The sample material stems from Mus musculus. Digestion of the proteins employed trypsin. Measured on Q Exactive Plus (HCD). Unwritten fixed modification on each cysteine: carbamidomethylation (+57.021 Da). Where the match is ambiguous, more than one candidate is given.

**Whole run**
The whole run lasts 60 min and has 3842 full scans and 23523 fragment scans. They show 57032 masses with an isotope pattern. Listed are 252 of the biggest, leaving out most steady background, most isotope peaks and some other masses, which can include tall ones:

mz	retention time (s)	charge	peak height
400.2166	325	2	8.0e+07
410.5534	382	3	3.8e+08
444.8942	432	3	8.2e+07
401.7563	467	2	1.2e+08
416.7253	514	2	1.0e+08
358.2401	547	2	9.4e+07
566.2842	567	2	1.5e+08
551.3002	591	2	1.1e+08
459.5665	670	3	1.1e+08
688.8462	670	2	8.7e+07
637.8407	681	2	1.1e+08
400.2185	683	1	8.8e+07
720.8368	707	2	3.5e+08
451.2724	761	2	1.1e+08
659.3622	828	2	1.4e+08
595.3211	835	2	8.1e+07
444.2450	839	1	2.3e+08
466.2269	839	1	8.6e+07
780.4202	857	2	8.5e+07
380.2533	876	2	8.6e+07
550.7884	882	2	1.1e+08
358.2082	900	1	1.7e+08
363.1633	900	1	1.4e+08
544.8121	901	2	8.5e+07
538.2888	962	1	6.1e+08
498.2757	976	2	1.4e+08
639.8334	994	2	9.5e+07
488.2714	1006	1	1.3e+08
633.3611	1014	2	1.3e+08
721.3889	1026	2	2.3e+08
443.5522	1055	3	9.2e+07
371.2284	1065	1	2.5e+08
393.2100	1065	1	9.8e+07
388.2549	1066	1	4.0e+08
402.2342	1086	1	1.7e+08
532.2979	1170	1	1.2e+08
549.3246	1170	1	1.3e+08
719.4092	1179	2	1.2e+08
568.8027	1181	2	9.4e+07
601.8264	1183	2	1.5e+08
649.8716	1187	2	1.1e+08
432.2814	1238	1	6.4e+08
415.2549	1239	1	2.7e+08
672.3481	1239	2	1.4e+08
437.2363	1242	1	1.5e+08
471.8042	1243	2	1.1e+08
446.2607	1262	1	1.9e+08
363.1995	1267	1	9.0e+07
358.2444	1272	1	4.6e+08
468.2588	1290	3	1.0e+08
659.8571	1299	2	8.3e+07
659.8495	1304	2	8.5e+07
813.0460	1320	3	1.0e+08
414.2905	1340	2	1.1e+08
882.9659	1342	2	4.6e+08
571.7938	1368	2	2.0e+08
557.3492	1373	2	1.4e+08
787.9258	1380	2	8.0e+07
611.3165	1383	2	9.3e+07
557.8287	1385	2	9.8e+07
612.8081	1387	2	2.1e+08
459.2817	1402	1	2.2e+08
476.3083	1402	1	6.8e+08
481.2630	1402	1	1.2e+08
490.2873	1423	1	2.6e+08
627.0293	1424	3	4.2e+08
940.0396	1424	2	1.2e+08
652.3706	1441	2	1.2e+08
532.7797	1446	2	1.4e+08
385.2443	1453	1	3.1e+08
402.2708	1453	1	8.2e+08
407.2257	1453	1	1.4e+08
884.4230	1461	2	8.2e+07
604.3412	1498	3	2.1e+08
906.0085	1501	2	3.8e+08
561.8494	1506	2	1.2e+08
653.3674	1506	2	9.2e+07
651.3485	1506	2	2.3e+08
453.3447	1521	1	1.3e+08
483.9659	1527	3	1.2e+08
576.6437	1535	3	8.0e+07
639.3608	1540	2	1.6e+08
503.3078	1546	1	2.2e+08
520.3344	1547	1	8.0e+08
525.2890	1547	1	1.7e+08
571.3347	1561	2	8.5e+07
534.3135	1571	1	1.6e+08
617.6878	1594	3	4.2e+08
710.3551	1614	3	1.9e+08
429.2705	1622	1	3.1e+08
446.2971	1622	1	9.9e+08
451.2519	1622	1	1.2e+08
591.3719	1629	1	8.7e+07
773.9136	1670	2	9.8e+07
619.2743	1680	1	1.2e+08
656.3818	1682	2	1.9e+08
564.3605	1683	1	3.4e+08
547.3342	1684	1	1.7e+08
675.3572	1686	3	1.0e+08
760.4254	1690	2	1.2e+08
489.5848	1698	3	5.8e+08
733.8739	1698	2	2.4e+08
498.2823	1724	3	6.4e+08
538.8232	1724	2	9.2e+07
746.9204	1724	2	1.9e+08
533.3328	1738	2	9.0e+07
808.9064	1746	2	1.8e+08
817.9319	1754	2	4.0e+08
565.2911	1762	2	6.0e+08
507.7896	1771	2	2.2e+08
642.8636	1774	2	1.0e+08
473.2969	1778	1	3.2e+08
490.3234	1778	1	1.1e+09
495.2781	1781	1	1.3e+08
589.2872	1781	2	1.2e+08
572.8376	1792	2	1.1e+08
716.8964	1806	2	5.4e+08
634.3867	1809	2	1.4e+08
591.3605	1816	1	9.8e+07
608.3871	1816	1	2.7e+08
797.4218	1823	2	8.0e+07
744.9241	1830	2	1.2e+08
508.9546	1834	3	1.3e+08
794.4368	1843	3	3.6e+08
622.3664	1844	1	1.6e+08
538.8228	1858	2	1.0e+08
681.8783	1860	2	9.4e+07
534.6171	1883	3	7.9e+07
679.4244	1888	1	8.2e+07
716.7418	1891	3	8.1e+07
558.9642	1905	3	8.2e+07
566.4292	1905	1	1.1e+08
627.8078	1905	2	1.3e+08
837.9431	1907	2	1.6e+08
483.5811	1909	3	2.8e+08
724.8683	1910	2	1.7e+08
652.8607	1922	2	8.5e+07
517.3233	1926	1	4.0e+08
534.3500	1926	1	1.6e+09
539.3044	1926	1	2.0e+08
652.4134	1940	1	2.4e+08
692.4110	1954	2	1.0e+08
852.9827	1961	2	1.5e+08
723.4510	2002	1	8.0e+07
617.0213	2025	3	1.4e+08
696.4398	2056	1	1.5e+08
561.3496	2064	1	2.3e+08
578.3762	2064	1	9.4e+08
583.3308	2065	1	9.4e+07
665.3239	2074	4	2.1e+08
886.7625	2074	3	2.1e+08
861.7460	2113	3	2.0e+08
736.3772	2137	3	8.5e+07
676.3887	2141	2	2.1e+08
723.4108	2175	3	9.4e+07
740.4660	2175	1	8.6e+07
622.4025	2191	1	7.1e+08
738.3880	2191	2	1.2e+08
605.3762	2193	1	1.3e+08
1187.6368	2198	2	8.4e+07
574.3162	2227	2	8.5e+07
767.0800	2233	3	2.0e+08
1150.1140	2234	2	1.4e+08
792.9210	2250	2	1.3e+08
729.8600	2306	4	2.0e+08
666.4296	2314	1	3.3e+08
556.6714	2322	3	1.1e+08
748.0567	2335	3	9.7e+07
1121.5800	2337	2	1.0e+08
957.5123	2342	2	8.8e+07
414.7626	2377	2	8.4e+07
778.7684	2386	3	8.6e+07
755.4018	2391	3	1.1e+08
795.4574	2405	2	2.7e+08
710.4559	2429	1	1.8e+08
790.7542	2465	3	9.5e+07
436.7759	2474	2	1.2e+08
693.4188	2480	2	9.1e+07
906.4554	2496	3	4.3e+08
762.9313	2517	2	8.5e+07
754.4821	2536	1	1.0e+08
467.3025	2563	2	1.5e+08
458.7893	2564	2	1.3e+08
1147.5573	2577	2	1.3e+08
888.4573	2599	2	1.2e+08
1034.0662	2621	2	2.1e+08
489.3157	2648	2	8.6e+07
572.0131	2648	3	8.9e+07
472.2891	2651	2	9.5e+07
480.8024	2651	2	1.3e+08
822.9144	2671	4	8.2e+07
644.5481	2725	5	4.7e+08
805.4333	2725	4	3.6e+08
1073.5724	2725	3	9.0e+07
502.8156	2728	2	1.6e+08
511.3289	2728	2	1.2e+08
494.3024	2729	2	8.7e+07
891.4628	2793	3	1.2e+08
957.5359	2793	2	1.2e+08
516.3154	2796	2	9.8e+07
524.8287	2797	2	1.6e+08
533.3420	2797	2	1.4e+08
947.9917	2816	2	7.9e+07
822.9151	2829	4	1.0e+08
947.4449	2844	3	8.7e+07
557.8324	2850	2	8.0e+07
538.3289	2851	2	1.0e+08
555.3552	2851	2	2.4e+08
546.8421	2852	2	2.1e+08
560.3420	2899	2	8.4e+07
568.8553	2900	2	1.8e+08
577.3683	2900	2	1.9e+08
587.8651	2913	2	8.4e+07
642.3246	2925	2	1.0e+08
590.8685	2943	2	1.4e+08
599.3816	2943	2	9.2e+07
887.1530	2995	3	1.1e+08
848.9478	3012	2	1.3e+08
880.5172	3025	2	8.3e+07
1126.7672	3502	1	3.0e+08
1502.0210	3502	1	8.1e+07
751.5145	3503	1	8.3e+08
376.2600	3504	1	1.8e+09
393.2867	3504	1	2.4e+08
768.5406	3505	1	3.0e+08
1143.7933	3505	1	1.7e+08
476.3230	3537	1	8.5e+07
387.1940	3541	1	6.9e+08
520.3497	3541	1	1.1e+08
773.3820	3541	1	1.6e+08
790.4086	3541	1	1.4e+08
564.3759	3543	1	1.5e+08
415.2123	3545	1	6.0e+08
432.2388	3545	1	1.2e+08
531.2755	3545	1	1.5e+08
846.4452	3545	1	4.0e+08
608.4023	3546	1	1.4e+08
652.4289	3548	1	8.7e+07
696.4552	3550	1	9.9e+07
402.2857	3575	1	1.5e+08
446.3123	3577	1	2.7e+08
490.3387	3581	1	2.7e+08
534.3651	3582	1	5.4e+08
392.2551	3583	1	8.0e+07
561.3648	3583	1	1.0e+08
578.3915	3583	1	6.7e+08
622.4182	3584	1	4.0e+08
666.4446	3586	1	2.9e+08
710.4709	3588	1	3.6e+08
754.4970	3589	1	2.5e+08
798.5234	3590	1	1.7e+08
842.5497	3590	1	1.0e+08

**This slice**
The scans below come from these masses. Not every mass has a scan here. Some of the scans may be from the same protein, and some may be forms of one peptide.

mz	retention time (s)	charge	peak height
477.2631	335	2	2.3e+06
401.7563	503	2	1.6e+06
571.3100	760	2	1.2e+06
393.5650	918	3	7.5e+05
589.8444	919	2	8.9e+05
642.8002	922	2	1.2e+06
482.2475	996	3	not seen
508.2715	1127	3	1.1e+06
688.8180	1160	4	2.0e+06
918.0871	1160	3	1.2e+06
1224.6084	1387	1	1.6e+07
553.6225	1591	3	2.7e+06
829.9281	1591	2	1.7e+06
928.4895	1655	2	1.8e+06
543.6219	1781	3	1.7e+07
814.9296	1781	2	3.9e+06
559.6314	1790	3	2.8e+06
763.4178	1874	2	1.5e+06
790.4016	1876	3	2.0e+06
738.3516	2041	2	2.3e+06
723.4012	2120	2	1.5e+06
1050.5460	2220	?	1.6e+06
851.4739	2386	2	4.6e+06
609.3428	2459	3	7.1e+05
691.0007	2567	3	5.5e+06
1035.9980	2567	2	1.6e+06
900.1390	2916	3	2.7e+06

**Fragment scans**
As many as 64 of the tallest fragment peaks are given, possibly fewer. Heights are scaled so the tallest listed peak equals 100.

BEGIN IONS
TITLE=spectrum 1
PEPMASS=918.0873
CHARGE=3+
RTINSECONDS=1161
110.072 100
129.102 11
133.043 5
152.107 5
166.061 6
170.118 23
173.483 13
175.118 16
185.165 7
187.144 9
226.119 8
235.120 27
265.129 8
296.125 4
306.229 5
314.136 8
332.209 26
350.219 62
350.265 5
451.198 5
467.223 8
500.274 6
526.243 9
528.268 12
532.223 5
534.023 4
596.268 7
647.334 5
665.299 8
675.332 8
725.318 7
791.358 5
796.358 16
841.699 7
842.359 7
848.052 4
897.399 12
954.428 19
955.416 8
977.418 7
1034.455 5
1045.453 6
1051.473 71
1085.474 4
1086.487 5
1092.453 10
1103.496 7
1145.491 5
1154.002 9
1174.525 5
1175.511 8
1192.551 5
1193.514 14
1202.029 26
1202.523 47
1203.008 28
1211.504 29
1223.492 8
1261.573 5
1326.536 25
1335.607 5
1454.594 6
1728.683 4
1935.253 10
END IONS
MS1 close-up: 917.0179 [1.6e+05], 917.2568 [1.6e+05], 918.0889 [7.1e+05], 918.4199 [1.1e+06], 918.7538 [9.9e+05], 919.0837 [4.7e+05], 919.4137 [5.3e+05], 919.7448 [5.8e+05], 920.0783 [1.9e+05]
Sequences that fit:
1. LVHPTDK[+86.0368]FCNKDCPGTAEEYER (0.45)
2. LVHPTDKFCNK[+86.0368]DCPGTAEEYER (0.40)
Same sequence; the site is what is uncertain.
Source protein: Cytoplasmic FMR1-interacting protein 2 (Cyfip2, Q5SQX6)
Fragment ions (best match): immonium H 110.07 | y9 1051.47 | b3 350.22 | y19++ 13C 1202.52 | y10 1211.50 | internal HP 235.12 | b3-H2O 332.21 | y19++ 1202.03 | y11 1326.54 | y8 954.43 | y1 175.12 | y6 796.36 | y19-NH3++ 1193.51 | internal PTDK[+86.0368] 528.27 | y7 897.40 | y9++ 526.24 | internal PTD 314.14 | y3 467.22 | y5 725.32 | a2 185.17 | y4 596.27 | y12 1454.59 | y16++ 1045.45 | immonium C(cam) 133.04 | y9-NH3 1034.46 | internal HPTD 451.20 | internal PTD-H2O 296.13 | y14 1728.68

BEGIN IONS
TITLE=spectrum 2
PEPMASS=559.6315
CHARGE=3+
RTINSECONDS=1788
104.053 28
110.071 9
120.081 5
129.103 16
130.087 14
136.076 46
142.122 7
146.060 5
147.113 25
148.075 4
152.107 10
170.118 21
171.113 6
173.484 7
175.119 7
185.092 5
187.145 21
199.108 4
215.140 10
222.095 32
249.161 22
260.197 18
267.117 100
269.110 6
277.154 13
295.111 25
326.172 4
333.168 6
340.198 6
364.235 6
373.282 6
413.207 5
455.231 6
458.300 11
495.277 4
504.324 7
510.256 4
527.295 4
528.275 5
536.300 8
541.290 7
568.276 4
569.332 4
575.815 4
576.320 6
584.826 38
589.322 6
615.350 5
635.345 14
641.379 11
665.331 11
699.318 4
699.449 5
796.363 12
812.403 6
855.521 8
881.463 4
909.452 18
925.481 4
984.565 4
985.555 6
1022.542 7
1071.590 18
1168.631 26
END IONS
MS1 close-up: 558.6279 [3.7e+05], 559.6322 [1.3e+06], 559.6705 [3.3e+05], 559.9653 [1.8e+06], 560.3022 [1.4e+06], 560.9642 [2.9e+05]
Sequences that fit:
1. MYLTPSEK[+86.0368]HMLLK (0.90)
Source protein: Cytoplasmic FMR1-interacting protein 2 (Cyfip2, Q5SQX6) (or a close relative)
Fragment ions: a2 267.12 | immonium Y 136.08 | y9++ 584.83 | immonium M 104.05 | y9 1168.63 | b2 295.11 | y1 147.11 | internal YL-CO 249.16 | y3++ 187.15 | y8 1071.59 | y2 260.20 | y1-H2O 129.10 | y10++ 635.35 | y1-NH3 130.09 | internal YL 277.15 | internal PSEK[+86.0368]HM 796.36 | y5 641.38 | internal PSEK[+86.0368]H 665.33 | internal LT 215.14 | immonium H 110.07 | y6 855.52 | y8++ 536.30 | y4 504.32 | internal TP-CO 171.11 | internal HM 269.11 | y3 373.28 | y9-NH3++ 576.32 | internal PS 185.09 | internal SEK[+86.0368]H 568.28 | internal TP 199.11 | y9-H2O++ 575.82 | y7 984.57 | internal HMLL 495.28 | y8-H2O++ 527.30

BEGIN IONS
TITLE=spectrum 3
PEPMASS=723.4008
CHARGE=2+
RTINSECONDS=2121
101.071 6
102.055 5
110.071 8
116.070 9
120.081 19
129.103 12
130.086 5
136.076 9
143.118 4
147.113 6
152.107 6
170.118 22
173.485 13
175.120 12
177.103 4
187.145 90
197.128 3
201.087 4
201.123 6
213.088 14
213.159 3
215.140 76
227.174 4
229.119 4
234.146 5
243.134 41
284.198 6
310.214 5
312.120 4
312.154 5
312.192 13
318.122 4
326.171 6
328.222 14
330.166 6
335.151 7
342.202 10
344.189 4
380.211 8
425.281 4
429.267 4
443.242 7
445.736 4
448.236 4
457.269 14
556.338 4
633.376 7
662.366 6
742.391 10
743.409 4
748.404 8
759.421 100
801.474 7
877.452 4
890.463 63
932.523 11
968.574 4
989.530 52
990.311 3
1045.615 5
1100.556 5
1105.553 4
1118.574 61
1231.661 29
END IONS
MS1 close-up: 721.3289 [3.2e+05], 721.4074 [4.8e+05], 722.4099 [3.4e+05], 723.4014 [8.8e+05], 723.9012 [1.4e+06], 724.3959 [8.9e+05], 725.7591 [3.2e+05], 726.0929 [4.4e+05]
Sequences that fit:
1. TLIEVMPK[+86.0368]ICR (0.90)
Source protein: Cytoplasmic FMR1-interacting protein 2 (Cyfip2, Q5SQX6)
Fragment ions: y5 759.42 | a2 187.15 | b2 215.14 | y6 890.46 | y8 1118.57 | y7 989.53 | internal IE 243.13 | y9 1231.66 | b3 328.22 | b4 457.27 | internal PK[+86.0368] 312.19 | y1 175.12 | y5-NH3 742.39 | internal IEV 342.20 | y5++ 380.21 | y2 335.15 | internal PK[+86.0368]-CO 284.20 | internal EV-CO 201.12 | y4 662.37 | y8-H2O 1100.56 | b3-H2O 310.21 | immonium E 102.06 | internal LI 227.17 | internal PK[+86.0368]I 425.28 | y6++ 445.74 | y3 448.24 | internal EV 229.12 | y2-NH3 318.12 | b5 556.34 | b2-H2O 197.13

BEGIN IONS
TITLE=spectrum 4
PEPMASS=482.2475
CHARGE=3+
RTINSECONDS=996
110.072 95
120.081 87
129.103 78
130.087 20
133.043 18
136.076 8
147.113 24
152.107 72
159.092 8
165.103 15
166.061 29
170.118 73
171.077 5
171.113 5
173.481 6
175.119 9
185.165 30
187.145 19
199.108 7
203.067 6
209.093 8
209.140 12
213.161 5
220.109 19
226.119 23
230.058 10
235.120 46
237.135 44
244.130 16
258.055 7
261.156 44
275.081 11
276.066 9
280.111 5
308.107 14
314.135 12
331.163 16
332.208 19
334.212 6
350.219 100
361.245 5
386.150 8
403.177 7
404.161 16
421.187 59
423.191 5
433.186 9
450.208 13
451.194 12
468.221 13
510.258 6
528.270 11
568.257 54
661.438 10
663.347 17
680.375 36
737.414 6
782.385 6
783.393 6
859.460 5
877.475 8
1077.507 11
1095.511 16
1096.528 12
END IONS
Sequences that fit:
1. LVHPTDK[+86.0368]FCNK (0.90)
Source protein: Cytoplasmic FMR1-interacting protein 2 (Cyfip2, Q5SQX6)
Fragment ions: b3 350.22 | immonium H 110.07 | immonium F 120.08 | y1-H2O 129.10 | y3 421.19 | y4 568.26 | internal HP 235.12 | internal VH 237.14 | y2 261.16 | a2 185.17 | y1 147.11 | y1-NH3 130.09 | b3-H2O 332.21 | immonium C(cam) 133.04 | b6 663.35 | y8 1095.51 | y2-NH3 244.13 | y3-NH3 404.16 | internal FC 308.11 | internal VH-CO 209.14 | internal HPTD 451.19 | internal PTD 314.14 | y8-H2O 1077.51 | internal CN 275.08 | internal PTDK[+86.0368] 528.27 | b7 877.48 | y3-H2O 403.18 | internal PT 199.11 | y5 782.39 | internal PT-CO 171.11 | internal FC-CO 280.11 | b2 213.16

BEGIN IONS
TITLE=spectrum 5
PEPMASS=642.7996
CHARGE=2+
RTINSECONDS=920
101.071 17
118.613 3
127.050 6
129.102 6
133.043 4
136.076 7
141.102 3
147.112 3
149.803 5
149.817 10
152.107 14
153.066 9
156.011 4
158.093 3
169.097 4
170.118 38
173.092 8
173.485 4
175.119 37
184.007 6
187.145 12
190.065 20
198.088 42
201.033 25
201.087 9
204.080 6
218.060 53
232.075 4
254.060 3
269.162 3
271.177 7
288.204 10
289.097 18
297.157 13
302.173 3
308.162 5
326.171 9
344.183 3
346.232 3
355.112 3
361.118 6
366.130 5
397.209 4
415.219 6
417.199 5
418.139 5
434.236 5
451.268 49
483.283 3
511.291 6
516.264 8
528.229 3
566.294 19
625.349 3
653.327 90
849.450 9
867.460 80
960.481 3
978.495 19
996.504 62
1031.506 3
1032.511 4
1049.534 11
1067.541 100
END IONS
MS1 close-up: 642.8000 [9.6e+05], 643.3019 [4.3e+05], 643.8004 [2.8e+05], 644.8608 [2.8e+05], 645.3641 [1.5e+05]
Sequences that fit:
1. GCAEK[+86.0368]SDYIR (0.90)
Source protein: Mesencephalic astrocyte-derived neurotrophic factor (Manf, Q9CXI5)
Fragment ions: y8 1067.54 | y5 653.33 | y6 867.46 | y7 996.50 | b2 218.06 | y3 451.27 | y1 175.12 | a2 190.07 | y4 566.29 | y7-H2O 978.50 | b3 289.10 | y8-H2O 1049.53 | y2 288.20 | internal AE 201.09 | internal EK[+86.0368]-H2O 326.17 | y6-H2O 849.45 | internal AE-CO 173.09 | y2-NH3 271.18 | immonium Y 136.08 | internal CAE 361.12 | internal AEK[+86.0368] 415.22 | internal CA-CO 204.08 | b4 418.14 | y6++ 434.24 | internal K[+86.0368]SD 417.20 | internal SDY 366.13 | internal CA 232.08 | internal AEK[+86.0368]-H2O 397.21 | immonium C(cam) 133.04 | internal EK[+86.0368] 344.18 | y1-NH3 158.09 | internal K[+86.0368]S 302.17

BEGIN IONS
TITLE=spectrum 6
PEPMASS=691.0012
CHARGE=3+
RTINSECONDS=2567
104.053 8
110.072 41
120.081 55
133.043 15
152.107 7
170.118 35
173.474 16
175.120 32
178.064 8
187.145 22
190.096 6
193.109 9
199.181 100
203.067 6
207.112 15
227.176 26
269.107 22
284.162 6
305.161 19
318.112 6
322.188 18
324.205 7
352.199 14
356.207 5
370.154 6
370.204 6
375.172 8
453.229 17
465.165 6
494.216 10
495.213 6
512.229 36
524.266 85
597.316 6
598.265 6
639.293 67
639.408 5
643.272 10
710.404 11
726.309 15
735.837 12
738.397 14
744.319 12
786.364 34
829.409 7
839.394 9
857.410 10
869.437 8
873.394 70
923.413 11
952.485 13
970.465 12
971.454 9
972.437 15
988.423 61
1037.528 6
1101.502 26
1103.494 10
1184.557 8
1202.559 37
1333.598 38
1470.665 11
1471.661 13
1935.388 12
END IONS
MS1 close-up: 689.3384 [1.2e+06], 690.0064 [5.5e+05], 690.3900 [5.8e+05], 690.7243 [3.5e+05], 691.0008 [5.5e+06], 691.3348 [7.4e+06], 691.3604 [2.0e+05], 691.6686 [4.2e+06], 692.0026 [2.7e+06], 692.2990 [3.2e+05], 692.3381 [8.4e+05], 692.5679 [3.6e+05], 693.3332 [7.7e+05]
Sequences that fit:
1. LLCK[+86.0368]HMTLDSFDAMFR (0.90)
Source protein: Cytoplasmic FMR1-interacting protein 2 (Cyfip2, Q5SQX6)
Fragment ions: a2 199.18 | y4 524.27 | y7 873.39 | y5 639.29 | y8 988.42 | immonium F 120.08 | immonium H 110.07 | y11 1333.60 | y10 1202.56 | internal CK[+86.0368]H 512.23 | y6 786.36 | y1 175.12 | y9 1101.50 | b2 227.18 | internal HM 269.11 | y2-NH3 305.16 | y2 322.19 | y3 453.23 | immonium C(cam) 133.04 | internal K[+86.0368]H 352.20 | b5 738.40 | y12 13C 1471.66 | b7-H2O 952.49 | y12++ 735.84 | a5 710.40 | y12 1470.67 | internal CK[+86.0368]HM 643.27 | b6 869.44 | internal CK[+86.0368] 375.17 | y10-H2O 1184.56 | immonium M 104.05 | internal K[+86.0368]H-CO 324.21 | internal DSFD 465.17 | internal DS 203.07 | internal DAM 318.11 | internal HMT 370.15

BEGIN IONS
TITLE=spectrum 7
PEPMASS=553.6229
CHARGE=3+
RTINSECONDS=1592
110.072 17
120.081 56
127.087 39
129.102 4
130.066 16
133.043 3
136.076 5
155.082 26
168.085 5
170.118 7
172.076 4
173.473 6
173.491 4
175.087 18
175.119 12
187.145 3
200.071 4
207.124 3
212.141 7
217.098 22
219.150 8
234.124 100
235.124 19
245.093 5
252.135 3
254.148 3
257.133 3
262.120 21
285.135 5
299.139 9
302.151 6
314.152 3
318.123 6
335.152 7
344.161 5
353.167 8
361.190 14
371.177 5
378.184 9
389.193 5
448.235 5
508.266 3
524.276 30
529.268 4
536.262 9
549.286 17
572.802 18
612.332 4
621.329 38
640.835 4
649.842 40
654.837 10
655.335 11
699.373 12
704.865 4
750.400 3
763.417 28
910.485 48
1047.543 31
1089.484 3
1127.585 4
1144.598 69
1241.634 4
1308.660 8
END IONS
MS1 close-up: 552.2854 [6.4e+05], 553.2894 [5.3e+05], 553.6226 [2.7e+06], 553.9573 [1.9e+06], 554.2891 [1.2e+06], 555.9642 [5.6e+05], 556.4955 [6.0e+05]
Sequences that fit:
1. NFVGPPHFK[+86.0368]TICR (0.90)
Source protein: Cytoplasmic FMR1-interacting protein 2 (Cyfip2, Q5SQX6)
Fragment ions: a2 234.12 | y8 1144.60 | immonium F 120.08 | y6 910.49 | y10++ 649.84 | internal GP-CO 127.09 | y9++ 621.33 | y7 1047.54 | y7++ 524.28 | y5 763.42 | internal GP 155.08 | b2 262.12 | y8++ 572.80 | immonium H 110.07 | y4 549.29 | b3 361.19 | y1 175.12 | y11++ 699.37 | y2 335.15 | y2-NH3 318.12 | y3 448.24 | b2-NH3 245.09 | b3-NH3 344.16 | internal GPPH 389.19 | internal HF 285.14 | y10-H2O++ 640.84 | internal GPP 252.14 | immonium C(cam) 133.04

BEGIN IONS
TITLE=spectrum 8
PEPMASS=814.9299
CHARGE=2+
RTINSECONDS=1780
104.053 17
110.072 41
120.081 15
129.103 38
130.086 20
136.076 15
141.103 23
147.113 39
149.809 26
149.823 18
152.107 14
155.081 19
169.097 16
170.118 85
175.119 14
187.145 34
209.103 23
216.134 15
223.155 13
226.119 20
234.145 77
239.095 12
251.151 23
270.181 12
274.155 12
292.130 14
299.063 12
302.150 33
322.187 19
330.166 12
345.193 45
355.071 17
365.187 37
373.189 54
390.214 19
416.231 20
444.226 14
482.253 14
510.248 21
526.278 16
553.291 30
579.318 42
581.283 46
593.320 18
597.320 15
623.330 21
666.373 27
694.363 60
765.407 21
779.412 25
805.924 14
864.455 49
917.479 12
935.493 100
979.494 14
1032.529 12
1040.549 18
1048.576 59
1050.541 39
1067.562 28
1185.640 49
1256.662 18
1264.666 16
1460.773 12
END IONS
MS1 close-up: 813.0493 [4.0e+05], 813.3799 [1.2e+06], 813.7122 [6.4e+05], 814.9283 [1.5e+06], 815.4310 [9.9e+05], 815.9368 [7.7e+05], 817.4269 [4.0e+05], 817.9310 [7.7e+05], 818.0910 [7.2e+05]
Sequences that fit:
1. APGFAHLAGLDK[+86.0368]MSK (0.90)
Source protein: NADH dehydrogenase [ubiquinone] iron-sulfur protein 2, mitochondrial (Ndufs2, Q91WD5)
Fragment ions: y2 234.15 | b7 694.36 | y9 1048.58 | b4 373.19 | y10 1185.64 | y7 864.46 | b6 581.28 | a4 345.19 | y4 579.32 | immonium H 110.07 | b11 1050.54 | y1 147.11 | y1-H2O 129.10 | y3 365.19 | internal PGF 302.15 | a6 553.29 | a7 666.37 | y14++ 779.41 | internal HL 251.15 | internal AH 209.10 | a2 141.10 | internal PGFAH 510.25 | internal PGFAHL 623.33 | b8 765.41 | b3 226.12 | a5 416.23 | y1-NH3 130.09 | internal AHL 322.19 | internal PG 155.08 | y11 1256.66 | y10++ 593.32 | immonium M 104.05 | b12 1264.67 | b2 169.10 | y2-H2O 216.13 | immonium F 120.08 | b5 444.23 | precursor-H2O++ 805.92 | internal HL-CO 223.16 | b11-H2O 1032.53 | internal DK[+86.0368] 330.17 | y8-H2O 917.48 | y13 1460.77

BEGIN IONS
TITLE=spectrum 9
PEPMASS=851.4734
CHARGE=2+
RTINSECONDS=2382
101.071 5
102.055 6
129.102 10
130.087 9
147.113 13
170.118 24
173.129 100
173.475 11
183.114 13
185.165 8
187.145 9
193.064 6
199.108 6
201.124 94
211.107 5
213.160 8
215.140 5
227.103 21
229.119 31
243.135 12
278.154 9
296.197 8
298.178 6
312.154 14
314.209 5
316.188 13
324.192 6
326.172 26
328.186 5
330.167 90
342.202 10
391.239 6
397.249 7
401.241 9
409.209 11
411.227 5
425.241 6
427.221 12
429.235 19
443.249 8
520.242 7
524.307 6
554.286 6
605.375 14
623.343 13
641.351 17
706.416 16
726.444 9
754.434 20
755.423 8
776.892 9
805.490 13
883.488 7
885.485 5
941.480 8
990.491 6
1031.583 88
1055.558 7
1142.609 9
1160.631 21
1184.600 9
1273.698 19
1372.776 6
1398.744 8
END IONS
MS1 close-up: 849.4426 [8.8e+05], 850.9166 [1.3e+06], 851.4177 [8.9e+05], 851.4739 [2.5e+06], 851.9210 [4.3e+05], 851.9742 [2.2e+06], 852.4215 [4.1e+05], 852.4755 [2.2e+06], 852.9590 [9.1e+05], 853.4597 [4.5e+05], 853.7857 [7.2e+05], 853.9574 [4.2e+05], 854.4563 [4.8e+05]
Sequences that fit:
1. TVEVLEPEVTK[+86.0368]LMK (0.90)
Source protein: Cytoplasmic FMR1-interacting protein 2 (Cyfip2, Q5SQX6)
Fragment ions: a2 173.13 | b2 201.12 | b3 330.17 | y8 1031.58 | internal VE 229.12 | internal PEV 326.17 | internal EP 227.10 | y9 1160.63 | internal PEVTK[+86.0368]L 754.43 | y10 1273.70 | b4 429.24 | internal PEVTK[+86.0368] 641.35 | y5 706.42 | b3-H2O 312.15 | y4 605.38 | internal TK[+86.0368] 316.19 | y1 147.11 | b2-H2O 183.11 | y6 805.49 | internal PEVT 427.22 | internal LE 243.14 | y1-H2O 129.10 | internal EVL 342.20 | y2 278.15 | y1-NH3 130.09 | a4 401.24 | y9-H2O 1142.61 | internal VL 213.16 | internal VL-CO 185.17 | b5-H2O 524.31 | y11 1372.78 | internal TK[+86.0368]-H2O 298.18 | internal EVL-H2O 324.19 | internal EP-CO 199.11 | y3 391.24 | immonium E 102.06 | internal VEV 328.19 | b4-H2O 411.23 | internal LE-CO 215.14 | internal VE-H2O 211.11

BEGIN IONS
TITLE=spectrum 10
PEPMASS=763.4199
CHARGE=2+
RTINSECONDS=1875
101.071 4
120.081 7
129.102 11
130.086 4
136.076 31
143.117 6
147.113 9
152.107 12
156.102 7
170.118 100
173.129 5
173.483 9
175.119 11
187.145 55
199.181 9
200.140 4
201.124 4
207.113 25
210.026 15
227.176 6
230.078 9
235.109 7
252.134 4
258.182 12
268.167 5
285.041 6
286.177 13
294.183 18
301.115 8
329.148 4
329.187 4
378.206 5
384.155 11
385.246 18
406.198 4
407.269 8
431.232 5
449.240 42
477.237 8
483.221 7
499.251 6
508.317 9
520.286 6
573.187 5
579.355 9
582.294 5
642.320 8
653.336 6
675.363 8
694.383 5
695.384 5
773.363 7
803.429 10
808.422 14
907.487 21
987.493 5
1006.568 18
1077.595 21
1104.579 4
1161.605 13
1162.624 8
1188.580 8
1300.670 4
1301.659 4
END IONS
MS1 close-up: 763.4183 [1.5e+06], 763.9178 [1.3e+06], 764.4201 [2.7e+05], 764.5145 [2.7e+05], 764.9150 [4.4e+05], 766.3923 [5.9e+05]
Sequences that fit:
1. AYK[+86.0368]AVVNDATIFK (0.90)
Source protein: Cullin-5 (Cul5, Q9D5V5)
Fragment ions: b3 449.24 | immonium Y 136.08 | a2 207.11 | y10 1077.60 | y8 907.49 | internal K[+86.0368]AV 385.25 | y2 294.18 | y9 1006.57 | y7 808.42 | internal ATI 286.18 | y1-H2O 129.10 | y1 147.11 | y5 579.36 | y4 508.32 | internal NDA 301.12 | y3 407.27 | immonium F 120.08 | b2 235.11 | b4 520.29 | internal ATI-H2O 268.17 | y6 694.38 | b3-H2O 431.23 | internal VND 329.15 | y1-NH3 130.09

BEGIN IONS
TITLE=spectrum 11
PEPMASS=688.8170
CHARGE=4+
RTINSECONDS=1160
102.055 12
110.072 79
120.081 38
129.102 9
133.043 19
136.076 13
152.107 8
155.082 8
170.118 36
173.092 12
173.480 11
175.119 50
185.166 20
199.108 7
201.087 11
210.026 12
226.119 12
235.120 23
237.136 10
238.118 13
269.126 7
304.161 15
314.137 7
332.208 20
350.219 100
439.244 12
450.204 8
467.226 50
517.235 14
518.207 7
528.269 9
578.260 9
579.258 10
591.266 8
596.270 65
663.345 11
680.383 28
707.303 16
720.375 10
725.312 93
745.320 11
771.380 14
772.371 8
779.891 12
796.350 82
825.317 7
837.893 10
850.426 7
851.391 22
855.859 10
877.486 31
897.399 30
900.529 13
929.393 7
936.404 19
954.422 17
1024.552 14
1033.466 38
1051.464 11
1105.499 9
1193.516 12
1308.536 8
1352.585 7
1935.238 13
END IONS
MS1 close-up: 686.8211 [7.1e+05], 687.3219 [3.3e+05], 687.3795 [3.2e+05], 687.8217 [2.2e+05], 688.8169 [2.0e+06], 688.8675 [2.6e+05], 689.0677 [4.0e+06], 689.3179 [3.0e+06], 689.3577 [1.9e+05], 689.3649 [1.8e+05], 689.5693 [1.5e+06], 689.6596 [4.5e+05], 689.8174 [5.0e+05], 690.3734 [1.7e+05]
Relative to scan 4, the neutral mass is about 1307.52 Da heavier. The peaks in common include that scan's b3, b6 and b7.
Sequences that fit:
1. LVHPTDK[+86.0368]FCNKDCPGTAEEYER (0.90)
Source protein: Cytoplasmic FMR1-interacting protein 2 (Cyfip2, Q5SQX6)
Fragment ions: b3 350.22 | y5 725.31 | y6 796.35 | immonium H 110.07 | y4 596.27 | y3 467.23 | y1 175.12 | immonium F 120.08 | y9-H2O 1033.47 | b7 877.49 | y7 897.40 | internal HP 235.12 | b13++ 851.39 | b3-H2O 332.21 | a2 185.17 | y8-H2O 936.40 | immonium C(cam) 133.04 | y8 954.42 | y5-H2O 707.30 | y2 304.16 | b12++ 771.38 | b8 1024.55 | y9-H2O++ 517.24 | immonium Y 136.08 | immonium E 102.06 | y19-NH3++ 1193.52 | internal TA 173.09 | b7++ 439.24 | y9 1051.46 | b6 663.35 | internal AE 201.09 | internal VH 237.14 | y4-H2O 578.26 | internal PTDK[+86.0368] 528.27 | internal PG 155.08 | y3-NH3 450.20 | internal PT 199.11 | y15-H2O++ 929.39 | internal CNKD 518.21 | internal PTD 314.14

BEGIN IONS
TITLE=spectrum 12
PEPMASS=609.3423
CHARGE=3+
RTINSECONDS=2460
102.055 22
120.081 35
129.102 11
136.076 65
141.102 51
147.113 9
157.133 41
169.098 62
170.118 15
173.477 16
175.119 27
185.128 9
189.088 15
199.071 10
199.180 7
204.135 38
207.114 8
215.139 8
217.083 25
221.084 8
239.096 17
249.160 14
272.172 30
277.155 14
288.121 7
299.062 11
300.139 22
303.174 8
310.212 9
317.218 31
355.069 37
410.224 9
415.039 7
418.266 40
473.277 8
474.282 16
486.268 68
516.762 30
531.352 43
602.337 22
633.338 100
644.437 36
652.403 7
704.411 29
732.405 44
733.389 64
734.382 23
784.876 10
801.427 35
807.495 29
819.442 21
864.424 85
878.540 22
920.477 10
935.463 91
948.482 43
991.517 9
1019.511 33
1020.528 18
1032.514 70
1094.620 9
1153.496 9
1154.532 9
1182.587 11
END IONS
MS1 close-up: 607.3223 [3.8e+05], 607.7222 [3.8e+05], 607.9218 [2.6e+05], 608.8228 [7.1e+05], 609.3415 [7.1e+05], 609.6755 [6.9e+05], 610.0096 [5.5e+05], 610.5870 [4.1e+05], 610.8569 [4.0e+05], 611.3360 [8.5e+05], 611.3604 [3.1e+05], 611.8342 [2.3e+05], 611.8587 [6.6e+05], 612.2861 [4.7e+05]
Sequences that fit:
1. RK[+86.0368]DFVSEAYLLTLGK (0.75)
2. RK[+86.0368]DFVSEAYLITLGK (0.15)
The sequence fits with Ile and with Leu.
Source protein: Cytoplasmic FMR1-interacting protein 2 (Cyfip2, Q5SQX6) (or a close relative)
Fragment ions (best match): b4 633.34 | b3 486.27 | immonium Y 136.08 | b5 732.41 | b7 948.48 | y5 531.35 | y4 418.27 | y2 204.14 | y6 644.44 | immonium F 120.08 | b6-H2O 801.43 | b8 1019.51 | y3 317.22 | a5 704.41 | y7 807.50 | internal SE 217.08 | immonium E 102.06 | y8 878.54 | b6 819.44 | internal SE-CO 189.09 | internal YL-CO 249.16 | internal YL 277.16 | y1-H2O 129.10 | b9 1182.59 | internal SE-H2O 199.07 | b6++ 410.22 | y10 1094.62 | y1 147.11 | internal LT 215.14 | internal SEA 288.12

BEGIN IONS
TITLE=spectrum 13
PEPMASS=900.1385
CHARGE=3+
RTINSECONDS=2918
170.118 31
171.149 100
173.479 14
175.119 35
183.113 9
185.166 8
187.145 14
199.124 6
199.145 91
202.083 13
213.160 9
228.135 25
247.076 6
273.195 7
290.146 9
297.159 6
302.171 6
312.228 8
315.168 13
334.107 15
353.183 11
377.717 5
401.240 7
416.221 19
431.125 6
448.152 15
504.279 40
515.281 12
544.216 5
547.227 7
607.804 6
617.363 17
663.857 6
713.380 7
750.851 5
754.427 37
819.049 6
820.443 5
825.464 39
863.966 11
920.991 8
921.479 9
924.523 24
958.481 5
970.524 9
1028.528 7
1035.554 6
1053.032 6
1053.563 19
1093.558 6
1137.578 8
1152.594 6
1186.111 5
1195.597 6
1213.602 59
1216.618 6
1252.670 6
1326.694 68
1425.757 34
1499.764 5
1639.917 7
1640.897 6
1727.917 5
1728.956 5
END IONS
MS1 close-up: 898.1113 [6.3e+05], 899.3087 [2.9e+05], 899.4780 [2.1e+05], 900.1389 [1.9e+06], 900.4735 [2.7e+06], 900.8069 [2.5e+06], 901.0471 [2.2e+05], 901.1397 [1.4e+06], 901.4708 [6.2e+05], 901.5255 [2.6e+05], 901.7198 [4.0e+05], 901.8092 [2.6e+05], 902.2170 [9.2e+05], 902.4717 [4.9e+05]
Sequences that fit:
1. VVLNSMDVNSK[+86.0368]VICEVAHITLDR (0.90)
Source protein: Tyrosine-protein phosphatase non-receptor type substrate 1 (Sirpa, P97797)
Fragment ions: a2 171.15 | b2 199.15 | y11 1326.69 | y10 1213.60 | y4 504.28 | y7 825.46 | y6 754.43 | y1 175.12 | y12 1425.76 | internal LN 228.14 | y8 924.52 | y9 1053.56 | y5 617.36 | internal NSMD 448.15 | internal SMD 334.11 | internal NS 202.08 | internal LNS 315.17 | internal VNSK[+86.0368] 515.28 | y14++ 863.97 | internal VL 213.16 | y2 290.15 | y16++ 970.52 | internal VL-CO 185.17 | b3 312.23 | y15++ 920.99 | y12++ 713.38 | internal SK[+86.0368]V 401.24 | y11++ 663.86 | y9-H2O 1035.55 | y18++ 1093.56 | internal SK[+86.0368] 302.17 | y10-H2O 1195.60 | internal LNS-H2O 297.16 | internal MD 247.08 | y13++ 820.44 | y6++ 377.72

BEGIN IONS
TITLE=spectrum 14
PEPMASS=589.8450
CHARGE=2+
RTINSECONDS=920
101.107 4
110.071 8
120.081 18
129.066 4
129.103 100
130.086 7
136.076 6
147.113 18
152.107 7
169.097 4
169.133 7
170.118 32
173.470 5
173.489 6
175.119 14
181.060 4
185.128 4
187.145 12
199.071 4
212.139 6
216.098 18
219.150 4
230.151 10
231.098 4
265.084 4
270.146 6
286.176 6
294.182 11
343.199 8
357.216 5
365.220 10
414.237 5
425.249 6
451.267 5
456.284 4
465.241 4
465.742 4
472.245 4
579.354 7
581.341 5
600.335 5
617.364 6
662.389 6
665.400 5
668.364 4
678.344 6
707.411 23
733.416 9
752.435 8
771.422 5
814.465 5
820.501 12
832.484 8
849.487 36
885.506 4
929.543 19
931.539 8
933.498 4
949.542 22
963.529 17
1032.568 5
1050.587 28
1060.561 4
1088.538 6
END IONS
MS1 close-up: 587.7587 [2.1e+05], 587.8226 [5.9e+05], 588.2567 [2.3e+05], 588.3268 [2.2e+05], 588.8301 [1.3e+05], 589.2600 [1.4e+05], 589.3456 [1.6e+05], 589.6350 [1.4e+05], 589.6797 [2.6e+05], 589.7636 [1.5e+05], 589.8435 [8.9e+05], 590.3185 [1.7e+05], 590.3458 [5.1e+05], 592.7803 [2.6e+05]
Sequences that fit:
1. KTELGAK[+86.0368]AFK (0.90)
Source protein: Eukaryotic translation initiation factor 3 subunit A (Eif3a, P23116)
Fragment ions: y1-H2O 129.10 | y9 1050.59 | y6 707.41 | y8 949.54 | immonium F 120.08 | y1 147.11 | y7 820.50 | y2 294.18 | b2 230.15 | y3 365.22 | internal GAK[+86.0368] 343.20 | y4 579.35 | y1-NH3 130.09 | b2-H2O 212.14 | b9 1032.57 | internal GAK[+86.0368]A 414.24 | b6 600.34 | internal AK[+86.0368]A 357.22 | b7 814.47 | b8 885.51 | internal LGAK[+86.0368] 456.28 | a1 101.11

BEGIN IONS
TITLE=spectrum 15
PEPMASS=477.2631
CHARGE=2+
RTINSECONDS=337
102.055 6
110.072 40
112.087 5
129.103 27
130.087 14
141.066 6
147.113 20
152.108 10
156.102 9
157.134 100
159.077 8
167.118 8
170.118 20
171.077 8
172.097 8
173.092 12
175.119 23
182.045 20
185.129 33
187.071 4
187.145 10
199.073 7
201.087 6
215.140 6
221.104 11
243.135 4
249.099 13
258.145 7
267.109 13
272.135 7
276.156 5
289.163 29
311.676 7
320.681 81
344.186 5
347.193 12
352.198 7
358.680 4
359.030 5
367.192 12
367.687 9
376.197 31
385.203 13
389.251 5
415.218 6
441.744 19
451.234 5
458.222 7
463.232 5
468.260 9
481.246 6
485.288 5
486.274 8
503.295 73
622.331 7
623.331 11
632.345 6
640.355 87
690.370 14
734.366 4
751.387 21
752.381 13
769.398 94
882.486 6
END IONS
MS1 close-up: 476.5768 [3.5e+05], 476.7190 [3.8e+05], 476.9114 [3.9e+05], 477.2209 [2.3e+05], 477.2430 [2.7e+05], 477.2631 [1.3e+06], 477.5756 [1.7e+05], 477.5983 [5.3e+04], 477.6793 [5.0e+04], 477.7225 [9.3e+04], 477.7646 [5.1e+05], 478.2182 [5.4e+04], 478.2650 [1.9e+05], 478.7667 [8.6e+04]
Sequences that fit:
1. ALEHK[+86.0368]NR (0.90)
Source protein: Eukaryotic translation initiation factor 3 subunit A (Eif3a, P23116)
Fragment ions: a2 157.13 | y5 769.40 | y4 640.36 | y4++ 320.68 | y3 503.30 | immonium H 110.07 | b2 185.13 | y5-H2O++ 376.20 | y2 289.16 | y1 175.12 | y5-H2O 751.39 | y6++ 441.74 | y5++ 385.20 | internal EH-H2O 249.10 | internal EH 267.11 | y4-NH3 623.33 | precursor-H2O++ 468.26 | y3-NH3 486.27 | b2-H2O 167.12 | internal HK[+86.0368] 352.20 | y2-NH3 272.14 | y6 882.49 | internal EHK[+86.0368] 481.25 | immonium E 102.06 | internal LE-CO 215.14 | internal EHK[+86.0368]-H2O 463.23 | immonium R-NH3 112.09 | y3-H2O 485.29 | b4 451.23 | internal LE 243.14

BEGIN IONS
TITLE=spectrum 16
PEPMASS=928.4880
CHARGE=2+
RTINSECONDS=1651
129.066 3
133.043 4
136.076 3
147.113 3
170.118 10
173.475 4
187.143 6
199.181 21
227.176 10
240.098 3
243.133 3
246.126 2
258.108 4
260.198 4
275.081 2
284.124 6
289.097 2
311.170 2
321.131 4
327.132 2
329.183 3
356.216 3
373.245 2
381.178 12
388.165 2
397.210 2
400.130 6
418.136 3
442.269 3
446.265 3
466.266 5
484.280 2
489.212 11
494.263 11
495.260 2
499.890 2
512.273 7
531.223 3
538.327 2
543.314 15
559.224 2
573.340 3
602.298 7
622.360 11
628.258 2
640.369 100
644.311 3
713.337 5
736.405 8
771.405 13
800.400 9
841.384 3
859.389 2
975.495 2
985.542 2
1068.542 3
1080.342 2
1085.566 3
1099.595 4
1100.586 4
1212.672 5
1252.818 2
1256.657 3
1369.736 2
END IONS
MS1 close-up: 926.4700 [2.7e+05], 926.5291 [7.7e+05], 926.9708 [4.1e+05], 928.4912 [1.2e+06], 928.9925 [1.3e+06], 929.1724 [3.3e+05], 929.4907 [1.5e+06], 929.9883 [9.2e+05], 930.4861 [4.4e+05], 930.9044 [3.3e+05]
Sequences that fit:
1. IIEQCLNK[+86.0368]MPPGEIK (0.90)
Source protein: NADH dehydrogenase [ubiquinone] iron-sulfur protein 2, mitochondrial (Ndufs2, Q91WD5)
Fragment ions: y6 640.37 | a2 199.18 | y5 543.31 | y7 771.41 | internal PPGE 381.18 | internal PPGEI 494.26 | y6-H2O 622.36 | b2 227.18 | internal CLNK[+86.0368] 602.30 | internal PGE 284.12 | y10 1212.67 | b4-H2O 466.27 | internal EQ 258.11 | y2 260.20 | y9 1099.60 | immonium C(cam) 133.04 | y4 446.27 | internal IE 243.13 | internal NK[+86.0368] 329.18 | b5 644.31 | b8 1085.57 | internal EQ-H2O 240.10 | internal IEQC 531.22 | internal LNK[+86.0368] 442.27 | b3 356.22 | y1 147.11 | b8-NH3 1068.54 | internal CLN 388.17 | internal PGEI 397.21 | y8 985.54 | b4 484.28 | internal QC 289.10

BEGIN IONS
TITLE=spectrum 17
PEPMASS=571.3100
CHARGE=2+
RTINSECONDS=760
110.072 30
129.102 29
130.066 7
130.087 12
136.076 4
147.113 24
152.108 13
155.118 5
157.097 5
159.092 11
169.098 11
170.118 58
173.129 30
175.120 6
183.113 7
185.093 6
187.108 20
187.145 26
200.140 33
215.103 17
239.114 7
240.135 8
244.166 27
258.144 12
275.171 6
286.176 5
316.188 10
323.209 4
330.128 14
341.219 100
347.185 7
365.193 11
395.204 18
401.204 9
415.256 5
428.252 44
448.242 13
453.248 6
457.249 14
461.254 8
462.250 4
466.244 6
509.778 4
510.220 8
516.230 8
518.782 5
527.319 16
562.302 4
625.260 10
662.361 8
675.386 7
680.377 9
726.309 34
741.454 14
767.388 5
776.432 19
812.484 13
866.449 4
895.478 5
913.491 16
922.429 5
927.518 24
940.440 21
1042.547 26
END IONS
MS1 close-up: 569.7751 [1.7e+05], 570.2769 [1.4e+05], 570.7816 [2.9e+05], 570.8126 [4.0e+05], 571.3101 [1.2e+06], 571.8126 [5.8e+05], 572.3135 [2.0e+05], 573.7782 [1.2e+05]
Sequences that fit:
1. VDDAK[+86.0368]VSPPK (0.90)
Source protein: NADH dehydrogenase [ubiquinone] iron-sulfur protein 2, mitochondrial (Ndufs2, Q91WD5)
Fragment ions: y3 341.22 | y4 428.25 | y1-H2O 129.10 | y2 244.17 | y9 1042.55 | y8 927.52 | y1 147.11 | a2 187.11 | b2 215.10 | y5 527.32 | y6 741.45 | b3 330.13 | y7 812.48 | y1-NH3 130.09 | b7++ 401.20 | internal DDAK[+86.0368] 516.23 | precursor-H2O++ 562.30 | y3-H2O 323.21

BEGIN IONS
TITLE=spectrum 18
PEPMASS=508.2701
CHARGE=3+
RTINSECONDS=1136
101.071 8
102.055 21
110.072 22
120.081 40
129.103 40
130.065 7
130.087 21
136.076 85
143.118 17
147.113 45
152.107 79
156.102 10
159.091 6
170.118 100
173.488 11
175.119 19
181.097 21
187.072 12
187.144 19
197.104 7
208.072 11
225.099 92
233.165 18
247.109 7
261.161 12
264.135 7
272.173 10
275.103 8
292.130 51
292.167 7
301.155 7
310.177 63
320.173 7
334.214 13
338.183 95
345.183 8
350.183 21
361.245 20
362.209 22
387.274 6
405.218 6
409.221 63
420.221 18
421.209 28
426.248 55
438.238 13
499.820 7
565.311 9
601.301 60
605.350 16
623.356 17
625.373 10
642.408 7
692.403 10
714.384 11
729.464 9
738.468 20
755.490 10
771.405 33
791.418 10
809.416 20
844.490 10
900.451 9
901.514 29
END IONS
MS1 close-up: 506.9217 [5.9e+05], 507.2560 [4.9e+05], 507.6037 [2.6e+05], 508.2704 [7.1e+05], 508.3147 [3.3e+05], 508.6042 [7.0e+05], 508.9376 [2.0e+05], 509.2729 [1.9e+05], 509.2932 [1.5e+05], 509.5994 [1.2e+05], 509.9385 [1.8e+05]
Sequences that fit:
1. SHLAK[+86.0368]EGLYQYK (0.90)
Source protein: Eukaryotic translation initiation factor 3 subunit A (Eif3a, P23116)
Fragment ions: b3 338.18 | b2 225.10 | immonium Y 136.08 | b4 409.22 | y2 310.18 | y4 601.30 | internal YQ 292.13 | y1 147.11 | y1-H2O 129.10 | y6 771.41 | y3-NH3 421.21 | immonium H 110.07 | immonium E 102.06 | y1-NH3 130.09 | b7 809.42 | b5 623.36 | y3 438.24 | internal EG 187.07 | y5 714.38 | y7 900.45 | immonium Q 101.07 | y2-H2O 292.17 | y4++ 301.16 | b3-H2O 320.17 | a2 197.10 | internal YQ-CO 264.14 | internal LYQ 405.22

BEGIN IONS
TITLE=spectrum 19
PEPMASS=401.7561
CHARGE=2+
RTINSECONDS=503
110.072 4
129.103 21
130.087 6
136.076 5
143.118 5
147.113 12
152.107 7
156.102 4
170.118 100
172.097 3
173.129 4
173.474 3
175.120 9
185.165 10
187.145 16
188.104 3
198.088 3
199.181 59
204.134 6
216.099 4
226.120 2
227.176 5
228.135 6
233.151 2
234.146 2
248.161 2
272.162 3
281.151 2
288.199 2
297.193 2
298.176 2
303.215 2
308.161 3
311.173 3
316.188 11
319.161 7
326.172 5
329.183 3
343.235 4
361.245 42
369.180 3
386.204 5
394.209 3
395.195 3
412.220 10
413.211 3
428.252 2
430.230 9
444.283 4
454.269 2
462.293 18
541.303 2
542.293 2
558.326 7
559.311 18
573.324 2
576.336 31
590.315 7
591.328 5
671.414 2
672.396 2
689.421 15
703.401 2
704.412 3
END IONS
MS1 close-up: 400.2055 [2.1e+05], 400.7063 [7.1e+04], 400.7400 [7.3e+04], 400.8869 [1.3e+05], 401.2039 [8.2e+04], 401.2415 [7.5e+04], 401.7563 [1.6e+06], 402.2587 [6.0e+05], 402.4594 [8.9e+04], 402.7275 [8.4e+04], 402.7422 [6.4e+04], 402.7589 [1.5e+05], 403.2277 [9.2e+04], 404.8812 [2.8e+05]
Sequences that fit:
1. ILAGSK[+86.0368]K (0.70)
2. ILTQISK (0.10)
3. ILEAKTK (0.05)
More than one peptide fits the precursor and some of the fragments.
Source protein: Metabotropic glutamate receptor 5 (Grm5, Q3UVX5) (or a close relative), if the peptide is right
Fragment ions (best match): a2 199.18 | y2 361.25 | y5 576.34 | y1-H2O 129.10 | y5-NH3 559.31 | y6 689.42 | y1 147.11 | internal AGSK[+86.0368] 430.23 | y5-H2O 558.33 | y1-NH3 130.09 | b2 227.18 | y2-H2O 343.24 | internal AGS 216.10 | internal AGS-H2O 198.09 | internal LAGS 329.18 | y6-H2O 671.41 | y6-NH3 672.40

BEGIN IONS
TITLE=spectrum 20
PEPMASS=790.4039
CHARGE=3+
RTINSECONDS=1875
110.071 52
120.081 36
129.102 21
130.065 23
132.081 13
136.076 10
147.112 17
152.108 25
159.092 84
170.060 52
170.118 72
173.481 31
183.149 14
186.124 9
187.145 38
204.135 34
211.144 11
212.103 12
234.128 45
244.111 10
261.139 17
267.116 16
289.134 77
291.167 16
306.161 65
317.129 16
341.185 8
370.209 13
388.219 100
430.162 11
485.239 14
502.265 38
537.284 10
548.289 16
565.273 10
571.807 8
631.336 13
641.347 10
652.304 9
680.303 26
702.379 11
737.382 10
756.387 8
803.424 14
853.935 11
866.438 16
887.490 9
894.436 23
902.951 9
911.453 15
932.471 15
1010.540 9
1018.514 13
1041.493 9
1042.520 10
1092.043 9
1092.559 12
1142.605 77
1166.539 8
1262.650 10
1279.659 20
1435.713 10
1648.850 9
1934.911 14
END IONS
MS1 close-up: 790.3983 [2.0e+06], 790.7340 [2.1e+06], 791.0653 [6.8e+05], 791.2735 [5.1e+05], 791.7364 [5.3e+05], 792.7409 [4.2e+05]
Sequences that fit:
1. WFK[+86.0368]DGQELHPLETTVNPSGK (0.90)
Source protein: Tyrosine-protein phosphatase non-receptor type substrate 1 (Sirpa, P97797)
Fragment ions: y4 388.22 | immonium W 159.09 | y11 1142.61 | a2 306.16 | immonium H 110.07 | y5 502.27 | immonium F 120.08 | y2 204.14 | y1-H2O 129.10 | y12 1279.66 | y1 147.11 | y3 291.17 | b3 548.29 | y9 932.47 | y17++ 911.45 | internal PL-CO 183.15 | y5-NH3 485.24 | y8 803.42 | y12-H2O++ 631.34 | y4-H2O 370.21 | y18++ 1018.51 | internal NP 212.10 | internal PL 211.14 | y16++ 853.94 | y7 702.38 | y12-NH3 1262.65 | internal PLETTV 641.35 | y17-NH3++ 902.95 | y19++ 1092.04 | y2-H2O 186.12 | y11++ 571.81

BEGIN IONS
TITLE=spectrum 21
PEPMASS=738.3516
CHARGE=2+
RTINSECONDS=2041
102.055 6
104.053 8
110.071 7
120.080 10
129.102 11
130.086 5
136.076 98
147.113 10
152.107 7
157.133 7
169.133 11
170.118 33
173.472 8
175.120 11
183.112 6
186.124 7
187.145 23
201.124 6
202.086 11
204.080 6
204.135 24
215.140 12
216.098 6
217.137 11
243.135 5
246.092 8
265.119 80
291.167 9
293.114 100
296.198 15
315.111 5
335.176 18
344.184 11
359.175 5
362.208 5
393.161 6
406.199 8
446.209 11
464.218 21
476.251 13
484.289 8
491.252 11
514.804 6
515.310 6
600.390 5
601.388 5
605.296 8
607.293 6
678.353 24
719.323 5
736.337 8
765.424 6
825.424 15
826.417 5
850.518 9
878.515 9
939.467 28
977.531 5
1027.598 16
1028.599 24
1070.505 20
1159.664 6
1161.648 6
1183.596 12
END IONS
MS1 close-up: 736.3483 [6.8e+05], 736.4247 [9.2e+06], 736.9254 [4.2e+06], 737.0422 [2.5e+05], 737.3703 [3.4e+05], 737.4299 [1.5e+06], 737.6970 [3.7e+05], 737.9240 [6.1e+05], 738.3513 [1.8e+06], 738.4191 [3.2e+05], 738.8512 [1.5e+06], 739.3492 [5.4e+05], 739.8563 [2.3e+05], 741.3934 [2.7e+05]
Sequences that fit:
1. YEIMNFK[+86.0368]EMGK (0.90)
Source protein: Metabotropic glutamate receptor 5 (Grm5, Q3UVX5)
Fragment ions: b2 293.11 | immonium Y 136.08 | a2 265.12 | y7 939.47 | y5 678.35 | y2 204.14 | y4 464.22 | y8 1070.51 | y3 335.18 | y6 825.42 | internal NFK[+86.0368] 476.25 | internal EI-CO 215.14 | y9 1183.60 | internal FK[+86.0368]E 491.25 | y1-H2O 129.10 | y4-H2O 446.21 | internal K[+86.0368]E 344.18 | y1 147.11 | immonium F 120.08 | internal NFK[+86.0368]E 605.30 | immonium M 104.05 | b3 406.20 | internal MN 246.09 | y2-H2O 186.12 | internal MNFK[+86.0368] 607.29 | immonium E 102.06 | internal MNF 393.16 | internal EI 243.14 | internal IMN 359.18 | y1-NH3 130.09 | internal FK[+86.0368] 362.21

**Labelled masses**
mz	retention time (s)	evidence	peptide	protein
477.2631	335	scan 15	ALEHK[+86.0368]NR	Eif3a
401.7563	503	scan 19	ILAGSK[+86.0368]K (uncertain)	Grm5 (or a close relative), if the peptide is right
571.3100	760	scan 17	VDDAK[+86.0368]VSPPK	Ndufs2
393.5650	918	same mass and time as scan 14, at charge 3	KTELGAK[+86.0368]AFK	Eif3a
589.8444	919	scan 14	KTELGAK[+86.0368]AFK	Eif3a
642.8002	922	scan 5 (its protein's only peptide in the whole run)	GCAEK[+86.0368]SDYIR	Manf (rests on one peptide)
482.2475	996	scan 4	LVHPTDK[+86.0368]FCNK	Cyfip2
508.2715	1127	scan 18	SHLAK[+86.0368]EGLYQYK	Eif3a
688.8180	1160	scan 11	LVHPTDK[+86.0368]FCNKDCPGTAEEYER	Cyfip2
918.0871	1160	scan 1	LVHPTDK[+86.0368]FCNKDCPGTAEEYER (site uncertain)	Cyfip2
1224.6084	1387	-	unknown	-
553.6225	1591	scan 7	NFVGPPHFK[+86.0368]TICR	Cyfip2
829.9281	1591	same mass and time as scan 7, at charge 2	NFVGPPHFK[+86.0368]TICR	Cyfip2
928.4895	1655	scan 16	IIEQCLNK[+86.0368]MPPGEIK	Ndufs2
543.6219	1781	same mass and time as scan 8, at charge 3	APGFAHLAGLDK[+86.0368]MSK	Ndufs2
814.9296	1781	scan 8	APGFAHLAGLDK[+86.0368]MSK	Ndufs2
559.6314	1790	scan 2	MYLTPSEK[+86.0368]HMLLK	Cyfip2 (or a close relative)
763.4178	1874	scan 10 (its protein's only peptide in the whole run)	AYK[+86.0368]AVVNDATIFK	Cul5 (rests on one peptide)
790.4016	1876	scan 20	WFK[+86.0368]DGQELHPLETTVNPSGK	Sirpa
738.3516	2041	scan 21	YEIMNFK[+86.0368]EMGK	Grm5
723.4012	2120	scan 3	TLIEVMPK[+86.0368]ICR	Cyfip2
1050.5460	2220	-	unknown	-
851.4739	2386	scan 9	TVEVLEPEVTK[+86.0368]LMK	Cyfip2
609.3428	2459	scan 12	RK[+86.0368]DFVSEAYLLTLGK (I or L uncertain)	Cyfip2 (or a close relative)
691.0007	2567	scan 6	LLCK[+86.0368]HMTLDSFDAMFR	Cyfip2
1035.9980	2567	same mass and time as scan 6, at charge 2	LLCK[+86.0368]HMTLDSFDAMFR	Cyfip2
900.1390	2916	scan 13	VVLNSMDVNSK[+86.0368]VICEVAHITLDR	Sirpa

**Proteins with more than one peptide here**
- Scans 1, 2, 3, 4, 6, 7, 9, 11 and 12: 8 peptides of Cytoplasmic FMR1-interacting protein 2 (Cyfip2, Q5SQX6). These scans cover residues 111-124, 149-163, 253-265, 415-436, 810-825, 906-918 and 950-960 of its 1253 residues. 2 of the peptides could also come from a close relative.
- Scans 8, 16 and 17: 3 peptides of NADH dehydrogenase [ubiquinone] iron-sulfur protein 2, mitochondrial (Ndufs2, Q91WD5). These scans cover residues 343-367 and 426-440 of its 463 residues.
- Scans 13 and 20: 2 peptides of Tyrosine-protein phosphatase non-receptor type substrate 1 (Sirpa, P97797). These scans cover residues 185-204 and 216-238 of its 513 residues.
- Scans 14, 15 and 18: 3 peptides of Eukaryotic translation initiation factor 3 subunit A (Eif3a, P23116). These scans cover residues 64-75, 645-654 and 743-749 of its 1344 residues.